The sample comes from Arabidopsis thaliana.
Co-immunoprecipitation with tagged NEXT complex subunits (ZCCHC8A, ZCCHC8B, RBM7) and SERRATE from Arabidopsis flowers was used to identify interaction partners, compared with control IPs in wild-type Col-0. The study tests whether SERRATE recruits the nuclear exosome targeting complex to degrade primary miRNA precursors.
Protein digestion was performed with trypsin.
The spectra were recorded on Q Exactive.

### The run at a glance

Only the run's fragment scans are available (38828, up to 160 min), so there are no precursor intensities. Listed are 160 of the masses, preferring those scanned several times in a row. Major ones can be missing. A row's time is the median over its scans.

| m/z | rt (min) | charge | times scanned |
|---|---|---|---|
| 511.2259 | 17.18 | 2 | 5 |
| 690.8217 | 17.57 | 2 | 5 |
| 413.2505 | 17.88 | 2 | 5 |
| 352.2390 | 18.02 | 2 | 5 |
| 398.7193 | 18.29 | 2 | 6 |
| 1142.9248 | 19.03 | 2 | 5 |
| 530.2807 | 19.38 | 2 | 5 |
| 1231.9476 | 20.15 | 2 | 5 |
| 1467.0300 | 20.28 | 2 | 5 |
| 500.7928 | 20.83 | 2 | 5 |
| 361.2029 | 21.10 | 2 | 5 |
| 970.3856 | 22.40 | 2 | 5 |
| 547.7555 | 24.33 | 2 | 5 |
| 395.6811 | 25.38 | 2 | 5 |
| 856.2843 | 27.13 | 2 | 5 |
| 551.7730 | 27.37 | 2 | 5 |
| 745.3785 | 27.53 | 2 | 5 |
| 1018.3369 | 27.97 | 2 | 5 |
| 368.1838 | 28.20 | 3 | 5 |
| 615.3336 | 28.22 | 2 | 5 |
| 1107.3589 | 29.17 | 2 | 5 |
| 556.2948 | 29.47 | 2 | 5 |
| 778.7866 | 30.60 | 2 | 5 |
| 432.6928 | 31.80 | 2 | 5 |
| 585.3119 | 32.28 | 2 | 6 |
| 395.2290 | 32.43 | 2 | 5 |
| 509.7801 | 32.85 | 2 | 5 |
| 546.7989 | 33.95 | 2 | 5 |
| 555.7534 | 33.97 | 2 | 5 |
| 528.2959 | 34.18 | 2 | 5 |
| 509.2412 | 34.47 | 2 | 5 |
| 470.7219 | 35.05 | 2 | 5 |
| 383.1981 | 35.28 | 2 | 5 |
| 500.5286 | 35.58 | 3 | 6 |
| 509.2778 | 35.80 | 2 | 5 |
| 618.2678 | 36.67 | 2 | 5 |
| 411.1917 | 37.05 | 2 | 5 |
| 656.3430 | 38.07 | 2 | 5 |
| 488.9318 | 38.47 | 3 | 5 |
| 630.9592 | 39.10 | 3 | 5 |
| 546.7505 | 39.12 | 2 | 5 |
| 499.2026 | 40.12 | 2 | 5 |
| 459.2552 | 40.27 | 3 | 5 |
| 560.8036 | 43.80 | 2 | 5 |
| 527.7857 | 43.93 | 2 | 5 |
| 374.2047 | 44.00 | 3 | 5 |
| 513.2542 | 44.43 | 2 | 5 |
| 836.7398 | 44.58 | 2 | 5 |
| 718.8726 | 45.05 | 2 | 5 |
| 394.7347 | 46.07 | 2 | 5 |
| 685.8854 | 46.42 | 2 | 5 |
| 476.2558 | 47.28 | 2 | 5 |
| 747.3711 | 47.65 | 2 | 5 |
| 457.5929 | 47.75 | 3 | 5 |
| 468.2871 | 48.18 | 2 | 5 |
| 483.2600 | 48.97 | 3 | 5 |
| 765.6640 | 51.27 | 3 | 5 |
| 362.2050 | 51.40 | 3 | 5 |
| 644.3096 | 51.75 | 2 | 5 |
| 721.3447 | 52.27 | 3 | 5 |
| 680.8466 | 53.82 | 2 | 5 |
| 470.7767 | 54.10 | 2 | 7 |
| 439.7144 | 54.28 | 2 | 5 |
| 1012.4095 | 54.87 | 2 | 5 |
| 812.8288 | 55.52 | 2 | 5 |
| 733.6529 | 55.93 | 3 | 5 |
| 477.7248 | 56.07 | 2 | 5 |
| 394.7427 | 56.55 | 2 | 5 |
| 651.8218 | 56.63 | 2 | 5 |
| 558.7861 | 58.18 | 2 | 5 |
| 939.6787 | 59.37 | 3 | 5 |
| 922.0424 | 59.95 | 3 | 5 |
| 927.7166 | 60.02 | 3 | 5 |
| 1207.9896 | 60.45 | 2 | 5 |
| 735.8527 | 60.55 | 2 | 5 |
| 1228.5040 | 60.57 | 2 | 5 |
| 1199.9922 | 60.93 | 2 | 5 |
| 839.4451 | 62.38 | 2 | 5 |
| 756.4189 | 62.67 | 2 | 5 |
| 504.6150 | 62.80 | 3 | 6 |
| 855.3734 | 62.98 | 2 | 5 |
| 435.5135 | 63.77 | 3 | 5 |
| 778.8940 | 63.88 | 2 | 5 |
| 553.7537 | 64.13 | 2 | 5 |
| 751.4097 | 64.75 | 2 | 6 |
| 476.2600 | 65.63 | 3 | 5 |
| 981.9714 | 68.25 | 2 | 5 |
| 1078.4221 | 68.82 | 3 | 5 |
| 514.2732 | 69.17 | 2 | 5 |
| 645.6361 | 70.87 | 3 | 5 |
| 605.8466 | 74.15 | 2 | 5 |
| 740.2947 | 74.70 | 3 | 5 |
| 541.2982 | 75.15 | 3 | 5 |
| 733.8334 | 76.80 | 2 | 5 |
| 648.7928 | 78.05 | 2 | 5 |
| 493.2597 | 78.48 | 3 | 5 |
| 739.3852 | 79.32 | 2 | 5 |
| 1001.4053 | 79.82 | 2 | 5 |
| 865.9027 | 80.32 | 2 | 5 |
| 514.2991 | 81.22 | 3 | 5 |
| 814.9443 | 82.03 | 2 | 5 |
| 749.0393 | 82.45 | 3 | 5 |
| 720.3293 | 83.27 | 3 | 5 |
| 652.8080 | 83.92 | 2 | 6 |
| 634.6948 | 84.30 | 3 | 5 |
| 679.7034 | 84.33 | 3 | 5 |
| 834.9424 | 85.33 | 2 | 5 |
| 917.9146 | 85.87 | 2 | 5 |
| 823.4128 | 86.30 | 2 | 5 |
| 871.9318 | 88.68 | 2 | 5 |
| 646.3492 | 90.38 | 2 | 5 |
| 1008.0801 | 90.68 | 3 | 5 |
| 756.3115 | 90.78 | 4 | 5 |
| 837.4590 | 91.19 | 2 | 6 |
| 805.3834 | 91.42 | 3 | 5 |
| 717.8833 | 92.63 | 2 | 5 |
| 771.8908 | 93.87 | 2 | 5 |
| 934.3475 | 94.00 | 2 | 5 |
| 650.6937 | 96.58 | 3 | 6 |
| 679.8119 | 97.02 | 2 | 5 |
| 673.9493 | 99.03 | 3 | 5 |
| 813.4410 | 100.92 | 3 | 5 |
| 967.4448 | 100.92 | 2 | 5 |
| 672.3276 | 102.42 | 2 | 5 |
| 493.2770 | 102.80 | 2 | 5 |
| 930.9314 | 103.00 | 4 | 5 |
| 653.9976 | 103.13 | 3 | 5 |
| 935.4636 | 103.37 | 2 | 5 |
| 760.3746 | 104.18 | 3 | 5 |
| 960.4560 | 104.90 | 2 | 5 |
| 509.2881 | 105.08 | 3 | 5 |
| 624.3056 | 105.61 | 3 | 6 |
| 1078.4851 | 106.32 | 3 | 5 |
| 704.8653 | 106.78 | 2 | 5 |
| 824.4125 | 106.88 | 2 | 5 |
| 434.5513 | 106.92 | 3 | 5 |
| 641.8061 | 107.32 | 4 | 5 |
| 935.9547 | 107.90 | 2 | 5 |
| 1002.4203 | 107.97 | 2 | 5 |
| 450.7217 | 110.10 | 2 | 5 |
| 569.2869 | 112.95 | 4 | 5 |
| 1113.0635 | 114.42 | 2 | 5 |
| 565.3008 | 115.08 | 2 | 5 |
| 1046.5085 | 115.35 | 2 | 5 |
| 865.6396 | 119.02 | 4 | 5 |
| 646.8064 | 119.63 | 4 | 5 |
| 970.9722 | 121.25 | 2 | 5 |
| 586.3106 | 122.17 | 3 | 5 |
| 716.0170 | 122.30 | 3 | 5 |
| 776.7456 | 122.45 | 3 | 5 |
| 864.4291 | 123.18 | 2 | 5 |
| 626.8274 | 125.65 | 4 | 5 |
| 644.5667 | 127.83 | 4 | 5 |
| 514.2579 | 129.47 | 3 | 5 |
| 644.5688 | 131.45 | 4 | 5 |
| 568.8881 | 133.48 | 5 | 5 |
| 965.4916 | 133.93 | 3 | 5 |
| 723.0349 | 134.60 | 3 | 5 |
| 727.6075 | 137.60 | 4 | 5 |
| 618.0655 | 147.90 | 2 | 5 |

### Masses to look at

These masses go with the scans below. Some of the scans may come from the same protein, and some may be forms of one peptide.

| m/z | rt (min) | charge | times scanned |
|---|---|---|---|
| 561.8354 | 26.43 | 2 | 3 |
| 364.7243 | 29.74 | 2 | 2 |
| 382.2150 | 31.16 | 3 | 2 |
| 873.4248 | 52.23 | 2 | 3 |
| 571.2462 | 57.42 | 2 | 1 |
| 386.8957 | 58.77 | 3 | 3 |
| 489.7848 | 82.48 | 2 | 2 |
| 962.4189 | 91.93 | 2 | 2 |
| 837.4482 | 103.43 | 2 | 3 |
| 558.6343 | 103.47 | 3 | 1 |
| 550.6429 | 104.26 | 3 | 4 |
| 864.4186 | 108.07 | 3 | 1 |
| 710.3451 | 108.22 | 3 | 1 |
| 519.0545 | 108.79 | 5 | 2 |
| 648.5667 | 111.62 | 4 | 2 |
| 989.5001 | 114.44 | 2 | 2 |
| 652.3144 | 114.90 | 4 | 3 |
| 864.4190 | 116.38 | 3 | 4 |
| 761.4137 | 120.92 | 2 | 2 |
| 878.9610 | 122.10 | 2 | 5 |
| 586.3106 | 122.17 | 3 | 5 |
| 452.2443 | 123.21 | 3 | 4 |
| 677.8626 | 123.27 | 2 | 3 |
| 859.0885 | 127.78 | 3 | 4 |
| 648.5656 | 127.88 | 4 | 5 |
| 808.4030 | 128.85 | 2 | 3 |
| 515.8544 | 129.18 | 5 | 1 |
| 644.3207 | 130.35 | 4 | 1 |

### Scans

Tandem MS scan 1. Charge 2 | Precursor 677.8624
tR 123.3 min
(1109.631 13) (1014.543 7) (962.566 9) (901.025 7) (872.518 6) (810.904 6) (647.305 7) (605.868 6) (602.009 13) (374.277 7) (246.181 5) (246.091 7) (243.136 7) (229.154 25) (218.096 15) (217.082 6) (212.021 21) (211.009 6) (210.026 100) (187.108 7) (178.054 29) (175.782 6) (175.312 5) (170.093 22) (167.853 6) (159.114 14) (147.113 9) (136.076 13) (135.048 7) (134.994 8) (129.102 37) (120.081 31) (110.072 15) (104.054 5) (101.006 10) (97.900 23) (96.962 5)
Interpretation: NMFNFDLVKVK [99%]
Fragment matches:
m/z 147.113: y1+
m/z 246.181: y2+
m/z 374.277: y3+
m/z 962.566: y8+
m/z 1109.631: y9+
m/z 246.091: b2+
m/z 129.102: y1-H2O+
m/z 229.154: y2-NH3+
m/z 218.096: a2+
m/z 104.054: Imm-M
m/z 120.081: Imm-F

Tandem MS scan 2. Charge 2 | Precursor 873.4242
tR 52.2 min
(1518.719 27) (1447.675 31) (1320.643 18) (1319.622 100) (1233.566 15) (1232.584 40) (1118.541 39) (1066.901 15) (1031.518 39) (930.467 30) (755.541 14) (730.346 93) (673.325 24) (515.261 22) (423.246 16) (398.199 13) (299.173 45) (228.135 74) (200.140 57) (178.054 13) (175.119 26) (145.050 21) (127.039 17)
Interpretation: NLAQSNSTTVGGTGPADR [99%]
Fragment matches:
m/z 175.119: y1+
m/z 515.261: y5+
m/z 673.325: y7+
m/z 730.346: y8+
m/z 930.467: y10+
m/z 1031.518: y11+
m/z 1118.541: y12+
m/z 1232.584: y13+
m/z 1319.622: y14+
m/z 1447.675: y15+
m/z 1518.719: y16+
m/z 228.135: b2+
m/z 299.173: b3+
m/z 200.140: a2+

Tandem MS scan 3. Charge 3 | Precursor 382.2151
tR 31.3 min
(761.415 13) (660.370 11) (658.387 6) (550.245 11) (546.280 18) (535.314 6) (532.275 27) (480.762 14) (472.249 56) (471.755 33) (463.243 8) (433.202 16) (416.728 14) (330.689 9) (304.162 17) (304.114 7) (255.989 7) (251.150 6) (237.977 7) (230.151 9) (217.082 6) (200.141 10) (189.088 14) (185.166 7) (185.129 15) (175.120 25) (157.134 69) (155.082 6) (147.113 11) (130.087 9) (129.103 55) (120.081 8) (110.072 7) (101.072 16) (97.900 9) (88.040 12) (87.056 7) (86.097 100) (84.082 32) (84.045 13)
Interpretation: ALQATKVEER [99%]
Fragment matches:
m/z 175.120: y1+
m/z 304.162: y2+
m/z 433.202: y3+
m/z 532.275: y4+
m/z 660.370: y5+
m/z 330.689: y5++
m/z 761.415: y6+
m/z 416.728: y7++
m/z 480.762: y8++
m/z 185.129: b2+
m/z 471.755: y8-H2O++
m/z 472.249: y8-NH3++
m/z 157.134: a2+
m/z 230.151: int TK
m/z 84.045: Imm-E-H2O
m/z 84.082: Imm-K-NH3
m/z 86.097: Imm-L/I
m/z 101.072: Imm-Q

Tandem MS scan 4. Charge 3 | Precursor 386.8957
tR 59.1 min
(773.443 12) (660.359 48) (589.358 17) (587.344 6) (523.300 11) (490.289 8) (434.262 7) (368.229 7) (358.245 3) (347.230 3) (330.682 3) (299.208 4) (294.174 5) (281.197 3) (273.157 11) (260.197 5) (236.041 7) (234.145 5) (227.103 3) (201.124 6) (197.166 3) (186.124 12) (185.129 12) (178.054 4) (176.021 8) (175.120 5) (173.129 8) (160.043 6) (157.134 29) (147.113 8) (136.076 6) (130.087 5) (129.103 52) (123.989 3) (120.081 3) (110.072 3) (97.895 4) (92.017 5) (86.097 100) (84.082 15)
Interpretation: LSGKIPESLSK [99%]
Fragment matches:
m/z 147.113: y1+
m/z 234.145: y2+
m/z 347.230: y3+
m/z 434.262: y4+
m/z 660.359: y6+
m/z 330.682: y6++
m/z 773.443: y7+
m/z 523.300: y10++
m/z 201.124: b2+
m/z 129.103: y1-H2O+
m/z 130.087: y1-NH3+
m/z 368.229: b4-H2O+
m/z 173.129: a2+
m/z 186.124: int GK
m/z 227.103: int PE
m/z 273.157: int SGK
m/z 299.208: int GKI
m/z 84.082: Imm-K-NH3
m/z 86.097: Imm-L/I

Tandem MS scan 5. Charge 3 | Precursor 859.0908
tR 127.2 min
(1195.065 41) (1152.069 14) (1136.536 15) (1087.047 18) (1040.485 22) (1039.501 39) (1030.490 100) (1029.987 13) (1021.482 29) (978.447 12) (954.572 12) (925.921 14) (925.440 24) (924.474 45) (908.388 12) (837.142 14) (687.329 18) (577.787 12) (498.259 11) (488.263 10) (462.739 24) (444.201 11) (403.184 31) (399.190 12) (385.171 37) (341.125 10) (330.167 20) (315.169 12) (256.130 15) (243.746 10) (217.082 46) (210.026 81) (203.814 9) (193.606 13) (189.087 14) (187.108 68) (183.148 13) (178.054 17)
Interpretation: SVSELPIMHQDWLN[Deamidated]GKEFKC[Carbamidomethyl]R [90%]
Fragment matches:
m/z 924.474: y7+
m/z 462.739: y7++
m/z 1039.501: y8+
m/z 925.440: y14++
m/z 1030.490: y16++
m/z 1087.047: y17++
m/z 1195.065: y19++
m/z 187.108: b2+
m/z 403.184: b4+
m/z 1021.482: y8-H2O+
m/z 256.130: b3-H2O+
m/z 385.171: b4-H2O+
m/z 498.259: b5-H2O+
m/z 189.087: int SE-CO
m/z 217.082: int SE
m/z 315.169: int GKE
m/z 330.167: int SEL

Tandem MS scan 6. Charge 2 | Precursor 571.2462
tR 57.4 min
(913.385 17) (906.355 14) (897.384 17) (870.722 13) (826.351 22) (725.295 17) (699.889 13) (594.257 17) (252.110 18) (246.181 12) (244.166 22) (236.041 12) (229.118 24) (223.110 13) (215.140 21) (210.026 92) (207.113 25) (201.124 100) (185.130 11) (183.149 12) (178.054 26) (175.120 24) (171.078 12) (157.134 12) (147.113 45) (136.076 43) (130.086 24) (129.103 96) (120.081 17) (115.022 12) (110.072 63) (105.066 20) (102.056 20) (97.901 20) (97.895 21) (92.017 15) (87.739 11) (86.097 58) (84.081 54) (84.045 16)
Interpretation: DLSTMSEC[Carbamidomethyl]AK [99%]
Fragment matches:
m/z 147.113: y1+
m/z 594.257: y5+
m/z 725.295: y6+
m/z 826.351: y7+
m/z 913.385: y8+
m/z 229.118: b2+
m/z 129.103: y1-H2O+
m/z 130.086: y1-NH3+
m/z 201.124: a2+
m/z 84.045: Imm-E-H2O
m/z 84.081: Imm-K-NH3
m/z 86.097: Imm-L/I
m/z 102.056: Imm-E

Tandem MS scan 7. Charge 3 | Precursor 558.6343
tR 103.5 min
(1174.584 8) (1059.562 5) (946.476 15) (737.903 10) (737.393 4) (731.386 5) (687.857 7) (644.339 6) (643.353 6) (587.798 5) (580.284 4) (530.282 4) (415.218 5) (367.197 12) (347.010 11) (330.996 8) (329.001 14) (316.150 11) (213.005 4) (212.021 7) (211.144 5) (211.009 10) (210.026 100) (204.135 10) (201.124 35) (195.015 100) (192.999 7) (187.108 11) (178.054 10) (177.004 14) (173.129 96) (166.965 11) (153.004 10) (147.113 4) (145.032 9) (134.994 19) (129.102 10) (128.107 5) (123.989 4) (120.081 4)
Interpretation: SIVSLDLSQNHIYGK [99%]
Fragment matches:
m/z 147.113: y1+
m/z 204.135: y2+
m/z 367.197: y3+
m/z 731.386: y6+
m/z 946.476: y8+
m/z 1059.562: y9+
m/z 530.282: y9++
m/z 1174.584: y10+
m/z 587.798: y10++
m/z 644.339: y11++
m/z 687.857: y12++
m/z 737.393: y13++
m/z 201.124: b2+
m/z 129.102: y1-H2O+
m/z 187.108: y2-NH3+
m/z 173.129: a2+
m/z 316.150: int SLD
m/z 415.218: int VSLD

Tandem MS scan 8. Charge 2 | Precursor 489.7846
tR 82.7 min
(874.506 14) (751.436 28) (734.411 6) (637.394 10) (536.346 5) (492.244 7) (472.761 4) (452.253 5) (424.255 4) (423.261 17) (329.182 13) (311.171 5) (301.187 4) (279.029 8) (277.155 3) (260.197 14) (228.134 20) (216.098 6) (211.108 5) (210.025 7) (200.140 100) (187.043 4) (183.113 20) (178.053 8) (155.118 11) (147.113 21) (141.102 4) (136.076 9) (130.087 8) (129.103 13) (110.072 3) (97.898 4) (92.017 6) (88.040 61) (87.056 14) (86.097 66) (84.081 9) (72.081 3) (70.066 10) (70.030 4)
Interpretation: NLNTLYLK [99%]
Fragment matches:
m/z 147.113: y1+
m/z 260.197: y2+
m/z 423.261: y3+
m/z 536.346: y4+
m/z 637.394: y5+
m/z 751.436: y6+
m/z 228.134: b2+
m/z 129.103: y1-H2O+
m/z 130.087: y1-NH3+
m/z 734.411: y6-NH3+
m/z 424.255: y7-NH3++
m/z 211.108: b2-NH3+
m/z 87.056: a1+
m/z 200.140: a2+
m/z 216.098: int NT
m/z 277.155: int LY
m/z 311.171: int LNT-H2O
m/z 329.182: int LNT
m/z 492.244: int NTLY
m/z 84.081: Imm-K-NH3
m/z 86.097: Imm-L/I
m/z 136.076: Imm-Y

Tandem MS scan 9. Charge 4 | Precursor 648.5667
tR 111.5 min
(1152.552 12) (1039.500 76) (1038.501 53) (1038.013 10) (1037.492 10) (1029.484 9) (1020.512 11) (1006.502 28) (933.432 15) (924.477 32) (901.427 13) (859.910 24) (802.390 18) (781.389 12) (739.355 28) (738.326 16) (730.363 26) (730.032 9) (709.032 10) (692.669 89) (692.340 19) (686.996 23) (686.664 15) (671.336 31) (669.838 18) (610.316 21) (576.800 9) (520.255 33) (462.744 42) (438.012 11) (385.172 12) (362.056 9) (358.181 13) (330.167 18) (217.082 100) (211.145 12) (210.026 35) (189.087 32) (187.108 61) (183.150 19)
Compared with scan 5, the neutral mass is about 15.99 Da heavier. The peaks in common include scan 5's b2+, y7+, y7++ and y8+. Shifted by that mass, divided by the ion's charge: that scan's y14++ to 933.432, y16++ to 1038.501.
Interpretation: SVSELPIM[Oxidation]HQDWLN[Deamidated]GKEFKC[Carbamidomethyl]R [95%]
Fragment matches:
m/z 610.316: y4+
m/z 739.355: y5+
m/z 924.477: y7+
m/z 462.744: y7++
m/z 1039.500: y8+
m/z 520.255: y8++
m/z 576.800: y9++
m/z 669.838: y10++
m/z 859.910: y13++
m/z 933.432: y14++
m/z 1038.501: y16++
m/z 692.669: y16+++
m/z 730.363: y17+++
m/z 802.390: y19+++
m/z 187.108: b2+
m/z 901.427: y14-CH4SO++
m/z 1006.502: y16-CH4SO++
m/z 1029.484: y16-H2O++
m/z 385.172: b4-H2O+
m/z 183.150: int LP-CO
m/z 189.087: int SE-CO
m/z 211.145: int LP
m/z 217.082: int SE
m/z 330.167: int SEL
m/z 358.181: int PIM[Oxidation]
m/z 738.326: int PIM[Oxidation]HQD

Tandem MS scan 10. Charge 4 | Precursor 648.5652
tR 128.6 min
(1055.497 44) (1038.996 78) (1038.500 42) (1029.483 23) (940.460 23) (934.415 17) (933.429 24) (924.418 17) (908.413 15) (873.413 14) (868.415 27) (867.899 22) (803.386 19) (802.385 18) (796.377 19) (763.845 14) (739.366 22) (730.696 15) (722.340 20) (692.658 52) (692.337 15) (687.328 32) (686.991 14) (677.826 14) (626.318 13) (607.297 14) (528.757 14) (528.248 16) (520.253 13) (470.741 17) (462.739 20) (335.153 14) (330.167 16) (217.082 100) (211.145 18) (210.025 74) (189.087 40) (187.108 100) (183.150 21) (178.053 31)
The same precursor as scan 9, but 17 min later. Shared peaks include that scan's b2+, y5+, y7++, y8++, y14++, y16++, y16+++ and y19+++.
Interpretation: SVSELPIM[Oxidation]HQDWLN[Deamidated]GKEFKC[Carbamidomethyl]R [70%]
Fragment matches:
m/z 335.153: y2+
m/z 739.366: y5+
m/z 462.739: y7++
m/z 520.253: y8++
m/z 933.429: y14++
m/z 1038.500: y16++
m/z 692.658: y16+++
m/z 802.385: y19+++
m/z 187.108: b2+
m/z 722.340: y5-NH3+
m/z 924.418: y14-H2O++
m/z 1029.483: y16-H2O++
m/z 330.167: int SEL
m/z 1038.996: y16++ 13C

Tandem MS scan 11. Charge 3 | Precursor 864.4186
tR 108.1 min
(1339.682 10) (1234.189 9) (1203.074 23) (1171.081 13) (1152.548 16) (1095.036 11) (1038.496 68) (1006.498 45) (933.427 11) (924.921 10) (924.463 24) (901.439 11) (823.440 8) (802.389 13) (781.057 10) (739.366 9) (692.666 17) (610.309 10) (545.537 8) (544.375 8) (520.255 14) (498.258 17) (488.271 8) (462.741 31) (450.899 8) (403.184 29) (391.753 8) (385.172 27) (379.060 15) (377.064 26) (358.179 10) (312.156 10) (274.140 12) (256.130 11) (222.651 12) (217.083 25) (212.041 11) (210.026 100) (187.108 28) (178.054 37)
The same neutral mass as scan 9, in a different charge state, but 3 min earlier. Recurring here: scan 9's b2+, y4+, y7++, y8++, y14++, y16++ and y19+++.
Interpretation: SVSELPIM[Oxidation]HQDWLN[Deamidated]GKEFKC[Carbamidomethyl]R [90%]
Fragment matches:
m/z 610.309: y4+
m/z 462.741: y7++
m/z 520.255: y8++
m/z 933.427: y14++
m/z 1038.496: y16++
m/z 1095.036: y17++
m/z 1203.074: y19++
m/z 802.389: y19+++
m/z 187.108: b2+
m/z 274.140: b3+
m/z 403.184: b4+
m/z 924.921: y14-NH3++
m/z 1006.498: y16-CH4SO++
m/z 1171.081: y19-CH4SO++
m/z 256.130: b3-H2O+
m/z 385.172: b4-H2O+
m/z 498.258: b5-H2O+
m/z 217.083: int SE
m/z 358.179: int PIM[Oxidation]

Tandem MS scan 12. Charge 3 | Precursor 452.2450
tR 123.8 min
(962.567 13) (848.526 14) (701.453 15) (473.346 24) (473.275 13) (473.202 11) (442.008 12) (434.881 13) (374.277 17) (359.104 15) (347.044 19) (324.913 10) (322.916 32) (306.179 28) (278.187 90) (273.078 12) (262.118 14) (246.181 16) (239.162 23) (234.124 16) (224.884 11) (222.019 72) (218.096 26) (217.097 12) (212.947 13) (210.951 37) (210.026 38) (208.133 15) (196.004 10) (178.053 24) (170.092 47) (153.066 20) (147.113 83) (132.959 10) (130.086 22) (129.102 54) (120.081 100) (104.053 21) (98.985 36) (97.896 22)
The same neutral mass as scan 1, at another charge and at about the same time. Recurring here: scan 1's y1+, y2+, y3+ and y8+.
Interpretation: NMFNFDLVKVK [98%]
Fragment matches:
m/z 147.113: y1+
m/z 246.181: y2+
m/z 374.277: y3+
m/z 473.346: y4+
m/z 701.453: y6+
m/z 848.526: y7+
m/z 962.567: y8+
m/z 129.102: y1-H2O+
m/z 130.086: y1-NH3+
m/z 473.275: y8-NH3++
m/z 218.096: a2+
m/z 104.053: Imm-M
m/z 120.081: Imm-F

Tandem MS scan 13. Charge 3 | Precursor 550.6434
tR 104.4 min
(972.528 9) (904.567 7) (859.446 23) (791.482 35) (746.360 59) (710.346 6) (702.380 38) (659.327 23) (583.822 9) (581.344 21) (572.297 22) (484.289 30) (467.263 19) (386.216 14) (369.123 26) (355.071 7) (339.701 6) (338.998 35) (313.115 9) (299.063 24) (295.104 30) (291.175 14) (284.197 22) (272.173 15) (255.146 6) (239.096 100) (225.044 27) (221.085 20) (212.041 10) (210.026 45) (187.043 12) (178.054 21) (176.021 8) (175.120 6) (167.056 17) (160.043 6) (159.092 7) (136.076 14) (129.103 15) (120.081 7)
Interpretation: KALGNPPLLSSWNPR [99%]
Fragment matches:
m/z 175.120: y1+
m/z 272.173: y2+
m/z 386.216: y3+
m/z 572.297: y4+
m/z 659.327: y5+
m/z 746.360: y6+
m/z 859.446: y7+
m/z 972.528: y8+
m/z 583.822: y10++
m/z 484.289: b5+
m/z 581.344: b6+
m/z 291.175: b6++
m/z 339.701: b7++
m/z 791.482: b8+
m/z 904.567: b9+
m/z 255.146: y2-NH3+
m/z 467.263: b5-NH3+
m/z 159.092: Imm-W

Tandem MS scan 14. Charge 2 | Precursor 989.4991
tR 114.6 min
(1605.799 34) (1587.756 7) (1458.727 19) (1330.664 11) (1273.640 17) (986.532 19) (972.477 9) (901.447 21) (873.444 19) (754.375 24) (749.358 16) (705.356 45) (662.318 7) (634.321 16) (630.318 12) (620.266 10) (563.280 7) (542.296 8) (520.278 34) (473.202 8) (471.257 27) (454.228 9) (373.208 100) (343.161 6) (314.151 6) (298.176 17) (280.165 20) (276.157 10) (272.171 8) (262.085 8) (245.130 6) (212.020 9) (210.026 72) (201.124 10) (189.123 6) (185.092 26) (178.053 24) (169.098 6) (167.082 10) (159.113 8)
Interpretation: YAKEAAAPAIGDTAQFPSLG [99%]
Fragment matches:
m/z 189.123: y2+
m/z 276.157: y3+
m/z 373.208: y4+
m/z 520.278: y5+
m/z 1273.640: y13+
m/z 563.280: b5+
m/z 634.321: b6+
m/z 705.356: b7+
m/z 873.444: b9+
m/z 986.532: b10+
m/z 630.318: b13++
m/z 1330.664: b14+
m/z 1458.727: b15+
m/z 1605.799: b16+
m/z 167.082: int PS-H2O
m/z 169.098: int AP
m/z 185.092: int PS
m/z 201.124: int SL
m/z 245.130: int FP
m/z 280.165: int PSL-H2O
m/z 298.176: int PSL
m/z 343.161: int EAAA
m/z 454.228: int PAIGD

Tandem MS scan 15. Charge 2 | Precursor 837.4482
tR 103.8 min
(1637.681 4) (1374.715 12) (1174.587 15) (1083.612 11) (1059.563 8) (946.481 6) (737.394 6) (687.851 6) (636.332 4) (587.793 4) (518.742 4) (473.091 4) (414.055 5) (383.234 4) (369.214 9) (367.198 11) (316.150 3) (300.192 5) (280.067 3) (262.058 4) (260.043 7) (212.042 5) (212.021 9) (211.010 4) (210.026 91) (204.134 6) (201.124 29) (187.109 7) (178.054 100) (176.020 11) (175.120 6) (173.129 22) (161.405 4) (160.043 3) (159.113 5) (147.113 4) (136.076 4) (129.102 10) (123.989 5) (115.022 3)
The same neutral mass as scan 7, at another charge and at about the same time. Recurring here: that scan's y2+, y3+, y8+, y9+, y10+, y10++, y12++ and y13++.
Interpretation: SIVSLDLSQNHIYGK [99%]
Fragment matches:
m/z 147.113: y1+
m/z 204.134: y2+
m/z 367.198: y3+
m/z 946.481: y8+
m/z 1059.563: y9+
m/z 1174.587: y10+
m/z 587.793: y10++
m/z 1374.715: y12+
m/z 687.851: y12++
m/z 737.394: y13++
m/z 201.124: b2+
m/z 300.192: b3+
m/z 129.102: y1-H2O+
m/z 187.109: y2-NH3+
m/z 369.214: b4-H2O+
m/z 173.129: a2+
m/z 316.150: int SLD
m/z 136.076: Imm-Y

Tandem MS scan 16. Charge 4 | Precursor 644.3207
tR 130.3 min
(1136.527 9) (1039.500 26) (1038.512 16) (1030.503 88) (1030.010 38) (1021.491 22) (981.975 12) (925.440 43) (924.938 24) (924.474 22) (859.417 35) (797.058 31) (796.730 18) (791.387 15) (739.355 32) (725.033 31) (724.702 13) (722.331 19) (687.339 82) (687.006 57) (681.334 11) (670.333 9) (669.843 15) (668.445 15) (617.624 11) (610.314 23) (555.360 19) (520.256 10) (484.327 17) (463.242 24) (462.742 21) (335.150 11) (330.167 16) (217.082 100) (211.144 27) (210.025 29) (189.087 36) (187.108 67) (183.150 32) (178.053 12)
Against scan 5, the neutral mass is about 1.00 Da lighter. Shared peaks include scan 5's b2+, y7+ and y7++. Shifted by that mass, divided by the ion's charge: scan 5's y8+ to 1038.512, y14++ to 924.938, y16++ to 1030.010.
Interpretation: SVSELPIMHQDWLNGKEFKC[Carbamidomethyl]R [99%]
Fragment matches:
m/z 335.150: y2+
m/z 463.242: y3+
m/z 610.314: y4+
m/z 739.355: y5+
m/z 924.474: y7+
m/z 462.742: y7++
m/z 1038.512: y8+
m/z 859.417: y13++
m/z 924.938: y14++
m/z 1030.010: y16++
m/z 687.006: y16+++
m/z 724.702: y17+++
m/z 796.730: y19+++
m/z 187.108: b2+
m/z 722.331: y5-NH3+
m/z 1021.491: y8-NH3+
m/z 330.167: int SEL
m/z 687.339: y16+++ 13C
m/z 725.033: y17+++ 13C
m/z 797.058: y19+++ 13C
m/z 925.440: y14++ 13C
m/z 1030.503: y16++ 13C

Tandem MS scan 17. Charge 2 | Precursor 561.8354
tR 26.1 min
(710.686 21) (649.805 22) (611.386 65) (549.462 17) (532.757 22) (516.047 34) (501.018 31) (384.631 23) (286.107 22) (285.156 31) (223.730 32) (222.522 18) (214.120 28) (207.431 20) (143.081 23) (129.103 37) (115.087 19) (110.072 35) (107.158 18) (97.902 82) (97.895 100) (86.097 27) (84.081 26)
Interpretation: AAAAVQPPKAAK [90%]
Fragment matches:
m/z 611.386: y6+
m/z 143.081: b2+
m/z 214.120: b3+
m/z 285.156: b4+
m/z 129.103: y1-H2O+
m/z 115.087: a2+
m/z 84.081: Imm-K-NH3

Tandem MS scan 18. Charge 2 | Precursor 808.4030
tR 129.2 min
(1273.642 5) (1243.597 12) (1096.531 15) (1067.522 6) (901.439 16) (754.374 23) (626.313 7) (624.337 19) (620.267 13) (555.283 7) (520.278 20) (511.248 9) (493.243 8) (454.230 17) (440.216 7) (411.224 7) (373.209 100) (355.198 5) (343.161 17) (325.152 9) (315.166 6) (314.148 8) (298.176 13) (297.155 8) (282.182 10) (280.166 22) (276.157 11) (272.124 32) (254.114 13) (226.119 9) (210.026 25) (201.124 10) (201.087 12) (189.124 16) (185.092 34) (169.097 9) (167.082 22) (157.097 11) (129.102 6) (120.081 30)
Relative to scan 14, this peptide measures about 362.19 Da lighter. The peaks in common include scan 14's y2+, y3+, y4+, y5+ and y13+. Shifted by that mass: scan 14's b5+ to 201.087 (b2+ here), b6+ to 272.124 (b3+ here), b7+ to 343.161 (b4+ here), b9+ to 511.248 (b6+ here), b10+ to 624.337 (b7+ here).
Interpretation: EAAAPAIGDTAQFPSLG [99%]
Fragment matches:
m/z 189.124: y2+
m/z 276.157: y3+
m/z 373.209: y4+
m/z 520.278: y5+
m/z 1273.642: y13+
m/z 201.087: b2+
m/z 272.124: b3+
m/z 343.161: b4+
m/z 440.216: b5+
m/z 511.248: b6+
m/z 624.337: b7+
m/z 1096.531: b12+
m/z 1243.597: b13+
m/z 355.198: y4-H2O+
m/z 254.114: b3-H2O+
m/z 325.152: b4-H2O+
m/z 493.243: b6-H2O+
m/z 315.166: a4+
m/z 157.097: int PS-CO
m/z 167.082: int PS-H2O
m/z 169.097: int AP
m/z 185.092: int PS
m/z 201.124: int SL
m/z 280.166: int PSL-H2O
m/z 282.182: int PAI
m/z 298.176: int PSL
m/z 454.230: int PAIGD
m/z 120.081: Imm-F

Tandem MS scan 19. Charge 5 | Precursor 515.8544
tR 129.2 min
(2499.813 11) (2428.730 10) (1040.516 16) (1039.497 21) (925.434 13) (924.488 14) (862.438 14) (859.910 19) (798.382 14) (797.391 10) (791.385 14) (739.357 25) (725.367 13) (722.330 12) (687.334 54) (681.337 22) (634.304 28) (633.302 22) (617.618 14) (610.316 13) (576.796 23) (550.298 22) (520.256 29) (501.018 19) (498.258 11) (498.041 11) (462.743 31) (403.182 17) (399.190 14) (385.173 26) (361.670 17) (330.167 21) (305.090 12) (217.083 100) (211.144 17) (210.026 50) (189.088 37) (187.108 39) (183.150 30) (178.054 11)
The same neutral mass as scan 5, in a different charge state, but 2 min later. Shared peaks include scan 5's b2+, b4+, y7+, y7++, y8+ and y14++.
Interpretation: SVSELPIMHQDWLN[Deamidated]GKEFKC[Carbamidomethyl]R [99%]
Fragment matches:
m/z 610.316: y4+
m/z 739.357: y5+
m/z 924.488: y7+
m/z 462.743: y7++
m/z 1039.497: y8+
m/z 520.256: y8++
m/z 576.796: y9++
m/z 791.385: y12++
m/z 859.910: y13++
m/z 925.434: y14++
m/z 687.334: y16+++
m/z 187.108: b2+
m/z 403.182: b4+
m/z 722.330: y5-NH3+
m/z 361.670: y5-NH3++
m/z 385.173: b4-H2O+
m/z 498.258: b5-H2O+
m/z 183.150: int LP-CO
m/z 189.088: int SE-CO
m/z 211.144: int LP
m/z 217.083: int SE
m/z 330.167: int SEL

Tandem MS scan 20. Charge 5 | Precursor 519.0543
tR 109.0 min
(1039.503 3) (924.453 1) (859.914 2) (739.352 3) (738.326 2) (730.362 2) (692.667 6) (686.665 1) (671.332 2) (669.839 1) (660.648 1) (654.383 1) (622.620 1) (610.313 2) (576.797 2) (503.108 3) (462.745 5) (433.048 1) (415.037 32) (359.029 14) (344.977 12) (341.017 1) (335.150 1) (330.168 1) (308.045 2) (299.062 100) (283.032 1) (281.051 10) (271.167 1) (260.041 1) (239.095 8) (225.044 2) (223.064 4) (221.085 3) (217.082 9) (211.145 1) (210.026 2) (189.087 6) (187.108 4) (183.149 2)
Same neutral mass as scan 11, at another charge. Shared peaks include that scan's b2+, y4+ and y7++.
Interpretation: SVSELPIM[Oxidation]HQDWLN[Deamidated]GKEFKC[Carbamidomethyl]R [80%]
Fragment matches:
m/z 335.150: y2+
m/z 610.313: y4+
m/z 739.352: y5+
m/z 462.745: y7++
m/z 1039.503: y8+
m/z 576.797: y9++
m/z 669.839: y10++
m/z 859.914: y13++
m/z 622.620: y14+++
m/z 692.667: y16+++
m/z 730.362: y17+++
m/z 187.108: b2+

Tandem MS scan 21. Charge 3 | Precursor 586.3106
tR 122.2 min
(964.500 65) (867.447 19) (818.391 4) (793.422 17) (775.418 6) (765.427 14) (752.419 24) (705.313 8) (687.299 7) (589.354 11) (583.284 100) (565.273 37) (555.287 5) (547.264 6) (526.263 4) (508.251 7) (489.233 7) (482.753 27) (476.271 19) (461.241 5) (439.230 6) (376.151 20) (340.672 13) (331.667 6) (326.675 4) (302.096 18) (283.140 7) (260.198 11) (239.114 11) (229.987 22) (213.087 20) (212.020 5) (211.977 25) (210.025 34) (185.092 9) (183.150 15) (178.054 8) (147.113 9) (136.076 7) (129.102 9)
Interpretation: HTSLSGPIPDYISELK [99%]
Fragment matches:
m/z 147.113: y1+
m/z 260.198: y2+
m/z 476.271: y4+
m/z 589.354: y5+
m/z 752.419: y6+
m/z 867.447: y7+
m/z 964.500: y8+
m/z 482.753: y8++
m/z 239.114: b2+
m/z 439.230: b4+
m/z 526.263: b5+
m/z 583.284: b6+
m/z 340.672: b7++
m/z 793.422: b8+
m/z 129.102: y1-H2O+
m/z 508.251: b5-H2O+
m/z 565.273: b6-H2O+
m/z 283.140: b6-H2O++
m/z 331.667: b7-H2O++
m/z 775.418: b8-H2O+
m/z 555.287: a6+
m/z 765.427: a8+
m/z 185.092: int PD-CO
m/z 213.087: int PD
m/z 376.151: int PDY
m/z 489.233: int IPDY
m/z 705.313: int PDYISE
m/z 136.076: Imm-Y

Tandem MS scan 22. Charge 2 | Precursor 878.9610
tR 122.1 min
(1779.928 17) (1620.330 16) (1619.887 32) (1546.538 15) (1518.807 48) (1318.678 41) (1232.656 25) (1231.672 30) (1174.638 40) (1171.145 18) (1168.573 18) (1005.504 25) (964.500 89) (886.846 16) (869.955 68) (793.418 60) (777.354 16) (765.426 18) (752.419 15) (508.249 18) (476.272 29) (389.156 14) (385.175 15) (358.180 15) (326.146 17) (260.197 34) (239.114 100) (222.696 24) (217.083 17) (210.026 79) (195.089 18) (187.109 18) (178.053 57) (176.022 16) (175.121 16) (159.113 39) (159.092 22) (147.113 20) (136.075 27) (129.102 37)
The same neutral mass as scan 21, in a different charge state and at about the same time. The peaks in common include scan 21's b2+, b8+, y1+, y2+, y4+, y6+ and y8+.
Interpretation: HTSLSGPIPDYISELK [99%]
Fragment matches:
m/z 147.113: y1+
m/z 260.197: y2+
m/z 476.272: y4+
m/z 752.419: y6+
m/z 964.500: y8+
m/z 1174.638: y10+
m/z 1518.807: y14+
m/z 239.114: b2+
m/z 326.146: b3+
m/z 793.418: b8+
m/z 1005.504: b10+
m/z 1168.573: b11+
m/z 129.102: y1-H2O+
m/z 508.249: b5-H2O+
m/z 765.426: a8+
m/z 869.955: parent-H2O++
m/z 217.083: int SE
m/z 136.075: Imm-Y

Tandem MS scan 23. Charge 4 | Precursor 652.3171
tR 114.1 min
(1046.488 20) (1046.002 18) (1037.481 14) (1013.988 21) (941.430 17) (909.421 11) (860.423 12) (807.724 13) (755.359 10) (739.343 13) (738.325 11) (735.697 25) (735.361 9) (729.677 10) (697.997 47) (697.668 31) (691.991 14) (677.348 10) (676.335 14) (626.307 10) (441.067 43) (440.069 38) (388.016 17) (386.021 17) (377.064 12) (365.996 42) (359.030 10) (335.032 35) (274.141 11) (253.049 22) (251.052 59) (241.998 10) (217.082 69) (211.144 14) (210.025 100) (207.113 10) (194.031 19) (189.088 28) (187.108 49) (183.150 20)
Interpretation: unknown

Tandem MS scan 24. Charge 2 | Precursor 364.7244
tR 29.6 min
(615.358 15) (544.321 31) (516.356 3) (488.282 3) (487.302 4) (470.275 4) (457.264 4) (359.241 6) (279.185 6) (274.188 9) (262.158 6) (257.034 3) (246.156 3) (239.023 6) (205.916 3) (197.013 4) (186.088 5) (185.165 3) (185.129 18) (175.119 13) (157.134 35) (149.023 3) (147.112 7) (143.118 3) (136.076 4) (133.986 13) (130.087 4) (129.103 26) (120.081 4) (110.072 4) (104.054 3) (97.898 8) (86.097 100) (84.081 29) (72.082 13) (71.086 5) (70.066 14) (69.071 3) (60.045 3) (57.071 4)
Interpretation: LAGQIAR [99%]
Fragment matches:
m/z 175.119: y1+
m/z 246.156: y2+
m/z 359.241: y3+
m/z 487.302: y4+
m/z 544.321: y5+
m/z 615.358: y6+
m/z 185.129: b2+
m/z 470.275: y4-NH3+
m/z 157.134: a2+
m/z 186.088: int GQ
m/z 86.097: Imm-L/I

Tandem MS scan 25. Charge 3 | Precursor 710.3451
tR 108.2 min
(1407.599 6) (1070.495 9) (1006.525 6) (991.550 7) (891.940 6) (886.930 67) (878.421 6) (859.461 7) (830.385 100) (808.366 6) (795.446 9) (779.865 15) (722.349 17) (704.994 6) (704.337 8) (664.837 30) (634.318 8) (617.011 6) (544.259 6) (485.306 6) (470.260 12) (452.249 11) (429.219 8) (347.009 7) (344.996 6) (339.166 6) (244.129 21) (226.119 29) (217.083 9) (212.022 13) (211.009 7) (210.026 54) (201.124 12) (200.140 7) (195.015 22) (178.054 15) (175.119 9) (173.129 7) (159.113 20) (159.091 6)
Interpretation: [Acetyl]-ADKLTDDQITEYRESFR [99%]
Fragment matches:
m/z 175.119: y1+
m/z 429.219: y6++
m/z 544.259: y8++
m/z 664.837: y10++
m/z 722.349: y11++
m/z 779.865: y12++
m/z 830.385: y13++
m/z 886.930: y14++
m/z 634.318: y15+++
m/z 470.260: b4+
m/z 1070.495: y8-NH3+
m/z 878.421: y14-NH3++
m/z 339.166: b3-H2O+
m/z 452.249: b4-H2O+
m/z 704.337: parent-H2O+++
m/z 217.083: int TD
m/z 244.129: int DK

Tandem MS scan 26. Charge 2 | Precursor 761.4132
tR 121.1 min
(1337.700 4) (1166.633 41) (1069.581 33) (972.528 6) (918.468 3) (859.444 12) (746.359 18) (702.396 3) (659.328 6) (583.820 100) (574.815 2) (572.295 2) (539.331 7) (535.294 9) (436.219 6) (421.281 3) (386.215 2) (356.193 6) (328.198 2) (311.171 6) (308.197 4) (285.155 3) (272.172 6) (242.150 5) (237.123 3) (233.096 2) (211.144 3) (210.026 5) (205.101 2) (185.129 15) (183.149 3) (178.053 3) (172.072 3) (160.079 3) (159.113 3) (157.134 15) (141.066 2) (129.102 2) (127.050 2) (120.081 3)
Compared with scan 13, this peptide measures about 128.10 Da lighter. Recurring here: that scan's y2+, y3+, y4+, y5+, y6+, y7+, y8+ and y10++. Moved by the same mass: scan 13's b5+ to 356.193 (b4+ here).
Interpretation: ALGNPPLLSSWNPR [99%]
Fragment matches:
m/z 272.172: y2+
m/z 386.215: y3+
m/z 572.295: y4+
m/z 659.328: y5+
m/z 746.359: y6+
m/z 859.444: y7+
m/z 972.528: y8+
m/z 1069.581: y9+
m/z 535.294: y9++
m/z 1166.633: y10+
m/z 583.820: y10++
m/z 1337.700: y12+
m/z 185.129: b2+
m/z 242.150: b3+
m/z 356.193: b4+
m/z 574.815: y10-H2O++
m/z 436.219: b5-NH3+
m/z 157.134: a2+
m/z 328.198: a4+
m/z 172.072: int GN
m/z 183.149: int PL-CO
m/z 211.144: int PL
m/z 285.155: int LGN
m/z 308.197: int PPL
m/z 421.281: int PPLL

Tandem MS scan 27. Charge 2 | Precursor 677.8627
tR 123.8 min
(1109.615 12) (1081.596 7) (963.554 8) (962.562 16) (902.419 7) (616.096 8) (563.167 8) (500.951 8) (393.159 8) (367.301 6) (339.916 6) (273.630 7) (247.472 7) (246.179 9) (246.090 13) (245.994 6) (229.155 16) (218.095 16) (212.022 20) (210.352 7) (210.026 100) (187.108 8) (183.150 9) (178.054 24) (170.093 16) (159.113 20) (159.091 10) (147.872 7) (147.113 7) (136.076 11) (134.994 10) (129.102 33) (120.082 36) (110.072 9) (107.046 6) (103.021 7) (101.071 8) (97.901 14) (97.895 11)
The same precursor as scan 1 and at about the same time. Shared peaks include that scan's b2+, y1+, y2+, y8+ and y9+.
Interpretation: NMFNFDLVKVK [90%]
Fragment matches:
m/z 147.113: y1+
m/z 246.179: y2+
m/z 962.562: y8+
m/z 1109.615: y9+
m/z 246.090: b2+
m/z 393.159: b3+
m/z 129.102: y1-H2O+
m/z 229.155: y2-NH3+
m/z 218.095: a2+
m/z 120.082: Imm-F

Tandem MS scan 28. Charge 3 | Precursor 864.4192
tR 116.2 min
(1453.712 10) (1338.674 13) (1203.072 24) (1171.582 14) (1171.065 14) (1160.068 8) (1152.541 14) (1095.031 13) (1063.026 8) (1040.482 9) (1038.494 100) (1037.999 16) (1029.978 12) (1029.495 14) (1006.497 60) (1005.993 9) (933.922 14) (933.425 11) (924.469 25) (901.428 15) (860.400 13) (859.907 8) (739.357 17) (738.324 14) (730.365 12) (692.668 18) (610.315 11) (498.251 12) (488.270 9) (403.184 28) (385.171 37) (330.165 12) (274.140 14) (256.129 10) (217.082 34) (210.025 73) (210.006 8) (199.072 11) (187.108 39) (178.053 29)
The same precursor as scan 11, but 8 min later. Recurring here: that scan's b2+, b3+, b4+, y4+, y14++, y16++, y17++ and y19++.
Interpretation: SVSELPIM[Oxidation]HQDWLN[Deamidated]GKEFKC[Carbamidomethyl]R [95%]
Fragment matches:
m/z 610.315: y4+
m/z 739.357: y5+
m/z 924.469: y7+
m/z 1338.674: y10+
m/z 859.907: y13++
m/z 933.425: y14++
m/z 1038.494: y16++
m/z 1095.031: y17++
m/z 1203.072: y19++
m/z 187.108: b2+
m/z 274.140: b3+
m/z 403.184: b4+
m/z 901.428: y14-CH4SO++
m/z 1006.497: y16-CH4SO++
m/z 1029.495: y16-H2O++
m/z 1029.978: y16-NH3++
m/z 256.129: b3-H2O+
m/z 385.171: b4-H2O+
m/z 498.251: b5-H2O+
m/z 199.072: int SE-H2O
m/z 217.082: int SE
m/z 330.165: int SEL
m/z 738.324: int PIM[Oxidation]HQD
m/z 933.922: y14++ 13C

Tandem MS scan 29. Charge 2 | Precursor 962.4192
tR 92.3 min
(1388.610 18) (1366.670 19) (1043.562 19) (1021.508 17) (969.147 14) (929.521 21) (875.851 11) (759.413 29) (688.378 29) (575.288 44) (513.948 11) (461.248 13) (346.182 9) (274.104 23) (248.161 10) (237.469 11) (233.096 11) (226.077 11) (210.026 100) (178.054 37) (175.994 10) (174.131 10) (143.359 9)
Interpretation: SADFDDDDGGGLALNAQSR [90%]
Fragment matches:
m/z 461.248: y4+
m/z 575.288: y5+
m/z 688.378: y6+
m/z 759.413: y7+
m/z 929.521: y9+
m/z 1043.562: y11+
m/z 274.104: b3+

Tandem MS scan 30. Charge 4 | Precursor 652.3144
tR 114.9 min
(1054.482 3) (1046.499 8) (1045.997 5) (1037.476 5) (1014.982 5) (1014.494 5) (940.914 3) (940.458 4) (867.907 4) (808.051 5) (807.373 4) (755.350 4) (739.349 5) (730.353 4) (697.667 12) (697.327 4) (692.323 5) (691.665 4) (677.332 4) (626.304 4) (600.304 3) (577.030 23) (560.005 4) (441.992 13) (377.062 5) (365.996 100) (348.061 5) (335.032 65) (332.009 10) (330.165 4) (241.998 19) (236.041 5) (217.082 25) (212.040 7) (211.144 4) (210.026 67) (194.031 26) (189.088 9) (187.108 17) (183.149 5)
Interpretation: not identified

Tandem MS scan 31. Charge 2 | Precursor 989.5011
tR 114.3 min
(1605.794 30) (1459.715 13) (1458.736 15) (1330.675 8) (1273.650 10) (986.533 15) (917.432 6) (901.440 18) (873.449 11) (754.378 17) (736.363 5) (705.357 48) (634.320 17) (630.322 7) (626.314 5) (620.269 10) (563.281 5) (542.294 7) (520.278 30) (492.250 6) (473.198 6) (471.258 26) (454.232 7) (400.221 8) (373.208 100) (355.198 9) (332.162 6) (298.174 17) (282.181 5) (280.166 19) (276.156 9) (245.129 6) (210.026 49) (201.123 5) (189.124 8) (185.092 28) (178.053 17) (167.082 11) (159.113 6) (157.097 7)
Same precursor as scan 14 and at about the same time. Recurring here: scan 14's b14+, b15+, b16+, y2+, y3+, y4+, y5+ and y13+.
Interpretation: YAKEAAAPAIGDTAQFPSLG [99%]
Fragment matches:
m/z 189.124: y2+
m/z 276.156: y3+
m/z 373.208: y4+
m/z 520.278: y5+
m/z 1273.650: y13+
m/z 492.250: b4+
m/z 563.281: b5+
m/z 634.320: b6+
m/z 705.357: b7+
m/z 873.449: b9+
m/z 986.533: b10+
m/z 630.322: b13++
m/z 1330.675: b14+
m/z 1458.736: b15+
m/z 1605.794: b16+
m/z 355.198: y4-H2O+
m/z 917.432: y9-H2O+
m/z 157.097: int PS-CO
m/z 167.082: int PS-H2O
m/z 185.092: int PS
m/z 201.123: int SL
m/z 245.129: int FP
m/z 280.166: int PSL-H2O
m/z 282.181: int PAI
m/z 298.174: int PSL
m/z 332.162: int FPS
m/z 400.221: int AKEA
m/z 454.232: int PAIGD

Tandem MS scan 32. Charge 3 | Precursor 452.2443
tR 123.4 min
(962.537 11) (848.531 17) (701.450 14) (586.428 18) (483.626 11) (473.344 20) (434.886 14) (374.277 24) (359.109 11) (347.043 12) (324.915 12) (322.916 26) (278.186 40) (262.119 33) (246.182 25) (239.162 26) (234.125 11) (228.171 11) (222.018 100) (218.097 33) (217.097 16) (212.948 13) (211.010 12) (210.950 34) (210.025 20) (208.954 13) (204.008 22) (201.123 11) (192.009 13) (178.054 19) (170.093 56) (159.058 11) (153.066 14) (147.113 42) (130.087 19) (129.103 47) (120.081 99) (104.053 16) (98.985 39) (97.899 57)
Same neutral mass as scan 1, in a different charge state and at about the same time. The peaks in common include scan 1's y1+, y2+ and y3+.
Interpretation: NMFNFDLVKVK [98%]
Fragment matches:
m/z 147.113: y1+
m/z 246.182: y2+
m/z 374.277: y3+
m/z 473.344: y4+
m/z 586.428: y5+
m/z 701.450: y6+
m/z 848.531: y7+
m/z 129.103: y1-H2O+
m/z 130.087: y1-NH3+
m/z 228.171: y2-H2O+
m/z 218.097: a2+
m/z 104.053: Imm-M
m/z 120.081: Imm-F

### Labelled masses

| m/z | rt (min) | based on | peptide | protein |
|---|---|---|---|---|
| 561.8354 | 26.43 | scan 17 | AAAAVQPPKAAK | RGGC |
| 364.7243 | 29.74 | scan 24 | LAGQIAR | hypothetical protein (A0A7G2FF39) |
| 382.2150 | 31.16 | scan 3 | ALQATKVEER | RGGC (or a close relative) |
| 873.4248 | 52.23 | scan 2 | NLAQSNSTTVGGTGPADR | Splicing factor-like protein (Q9FIB8) |
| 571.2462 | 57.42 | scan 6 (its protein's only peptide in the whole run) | DLSTMSEC[Carbamidomethyl]AK | SEC10a (or a close relative) (rests on one peptide) |
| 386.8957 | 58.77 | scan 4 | LSGKIPESLSK | FLR1 |
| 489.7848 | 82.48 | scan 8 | NLNTLYLK | FLR1 |
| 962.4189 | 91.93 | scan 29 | SADFDDDDGGGLALNAQSR | Splicing factor-like protein (Q9FIB8) |
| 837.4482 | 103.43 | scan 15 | SIVSLDLSQNHIYGK | FLR1 |
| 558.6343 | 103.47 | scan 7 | SIVSLDLSQNHIYGK | FLR1 |
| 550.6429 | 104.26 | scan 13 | KALGNPPLLSSWNPR | FLR1 |
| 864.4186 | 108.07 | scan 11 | SVSELPIM[Oxidation]HQDWLN[Deamidated]GKEFKC[Carbamidomethyl]R | - |
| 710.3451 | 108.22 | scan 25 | [Acetyl]-ADKLTDDQITEYRESFR | CML12 |
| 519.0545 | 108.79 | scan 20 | SVSELPIM[Oxidation]HQDWLN[Deamidated]GKEFKC[Carbamidomethyl]R (uncertain) | - |
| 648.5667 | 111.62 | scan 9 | SVSELPIM[Oxidation]HQDWLN[Deamidated]GKEFKC[Carbamidomethyl]R | - |
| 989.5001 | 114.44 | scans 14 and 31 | YAKEAAAPAIGDTAQFPSLG | RGGC |
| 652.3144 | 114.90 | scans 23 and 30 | unlabelled | - |
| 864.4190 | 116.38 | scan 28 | SVSELPIM[Oxidation]HQDWLN[Deamidated]GKEFKC[Carbamidomethyl]R | - |
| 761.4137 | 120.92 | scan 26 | ALGNPPLLSSWNPR | FLR1 |
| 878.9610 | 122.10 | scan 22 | HTSLSGPIPDYISELK | FLR1 |
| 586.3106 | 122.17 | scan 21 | HTSLSGPIPDYISELK | FLR1 |
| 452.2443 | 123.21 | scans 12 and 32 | NMFNFDLVKVK | FLR1 |
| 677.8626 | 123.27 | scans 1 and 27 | NMFNFDLVKVK | FLR1 |
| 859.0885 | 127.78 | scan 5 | SVSELPIMHQDWLN[Deamidated]GKEFKC[Carbamidomethyl]R | - |
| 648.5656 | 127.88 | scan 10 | SVSELPIM[Oxidation]HQDWLN[Deamidated]GKEFKC[Carbamidomethyl]R (uncertain) | - |
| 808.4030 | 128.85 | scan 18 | EAAAPAIGDTAQFPSLG | RGGC |
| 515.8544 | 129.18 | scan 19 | SVSELPIMHQDWLN[Deamidated]GKEFKC[Carbamidomethyl]R | - |
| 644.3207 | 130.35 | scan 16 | SVSELPIMHQDWLNGKEFKC[Carbamidomethyl]R | - |

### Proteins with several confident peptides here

- Scans 1, 4, 7, 8, 12, 13, 15, 21, 22, 26, 27 and 32: 7 peptides of Leucine-rich repeat protein FLOR 1 (FLR1, Q9LH52). These scans cover residues 37-51, 116-139, 200-210, 245-255 and 259-273 of its 325 residues.
- Scans 2 and 29: 2 peptides of Splicing factor-like protein (Q9FIB8). These scans cover residues 248-265 and 355-373 of its 604 residues.
- Scans 3, 14, 17, 18 and 31: 4 peptides of RGG repeats nuclear RNA binding protein C (RGGC, Q9LVT8). These scans cover residues 31-42, 246-255 and 338-357 of its 357 residues. 1 of the peptides could also come from a close relative.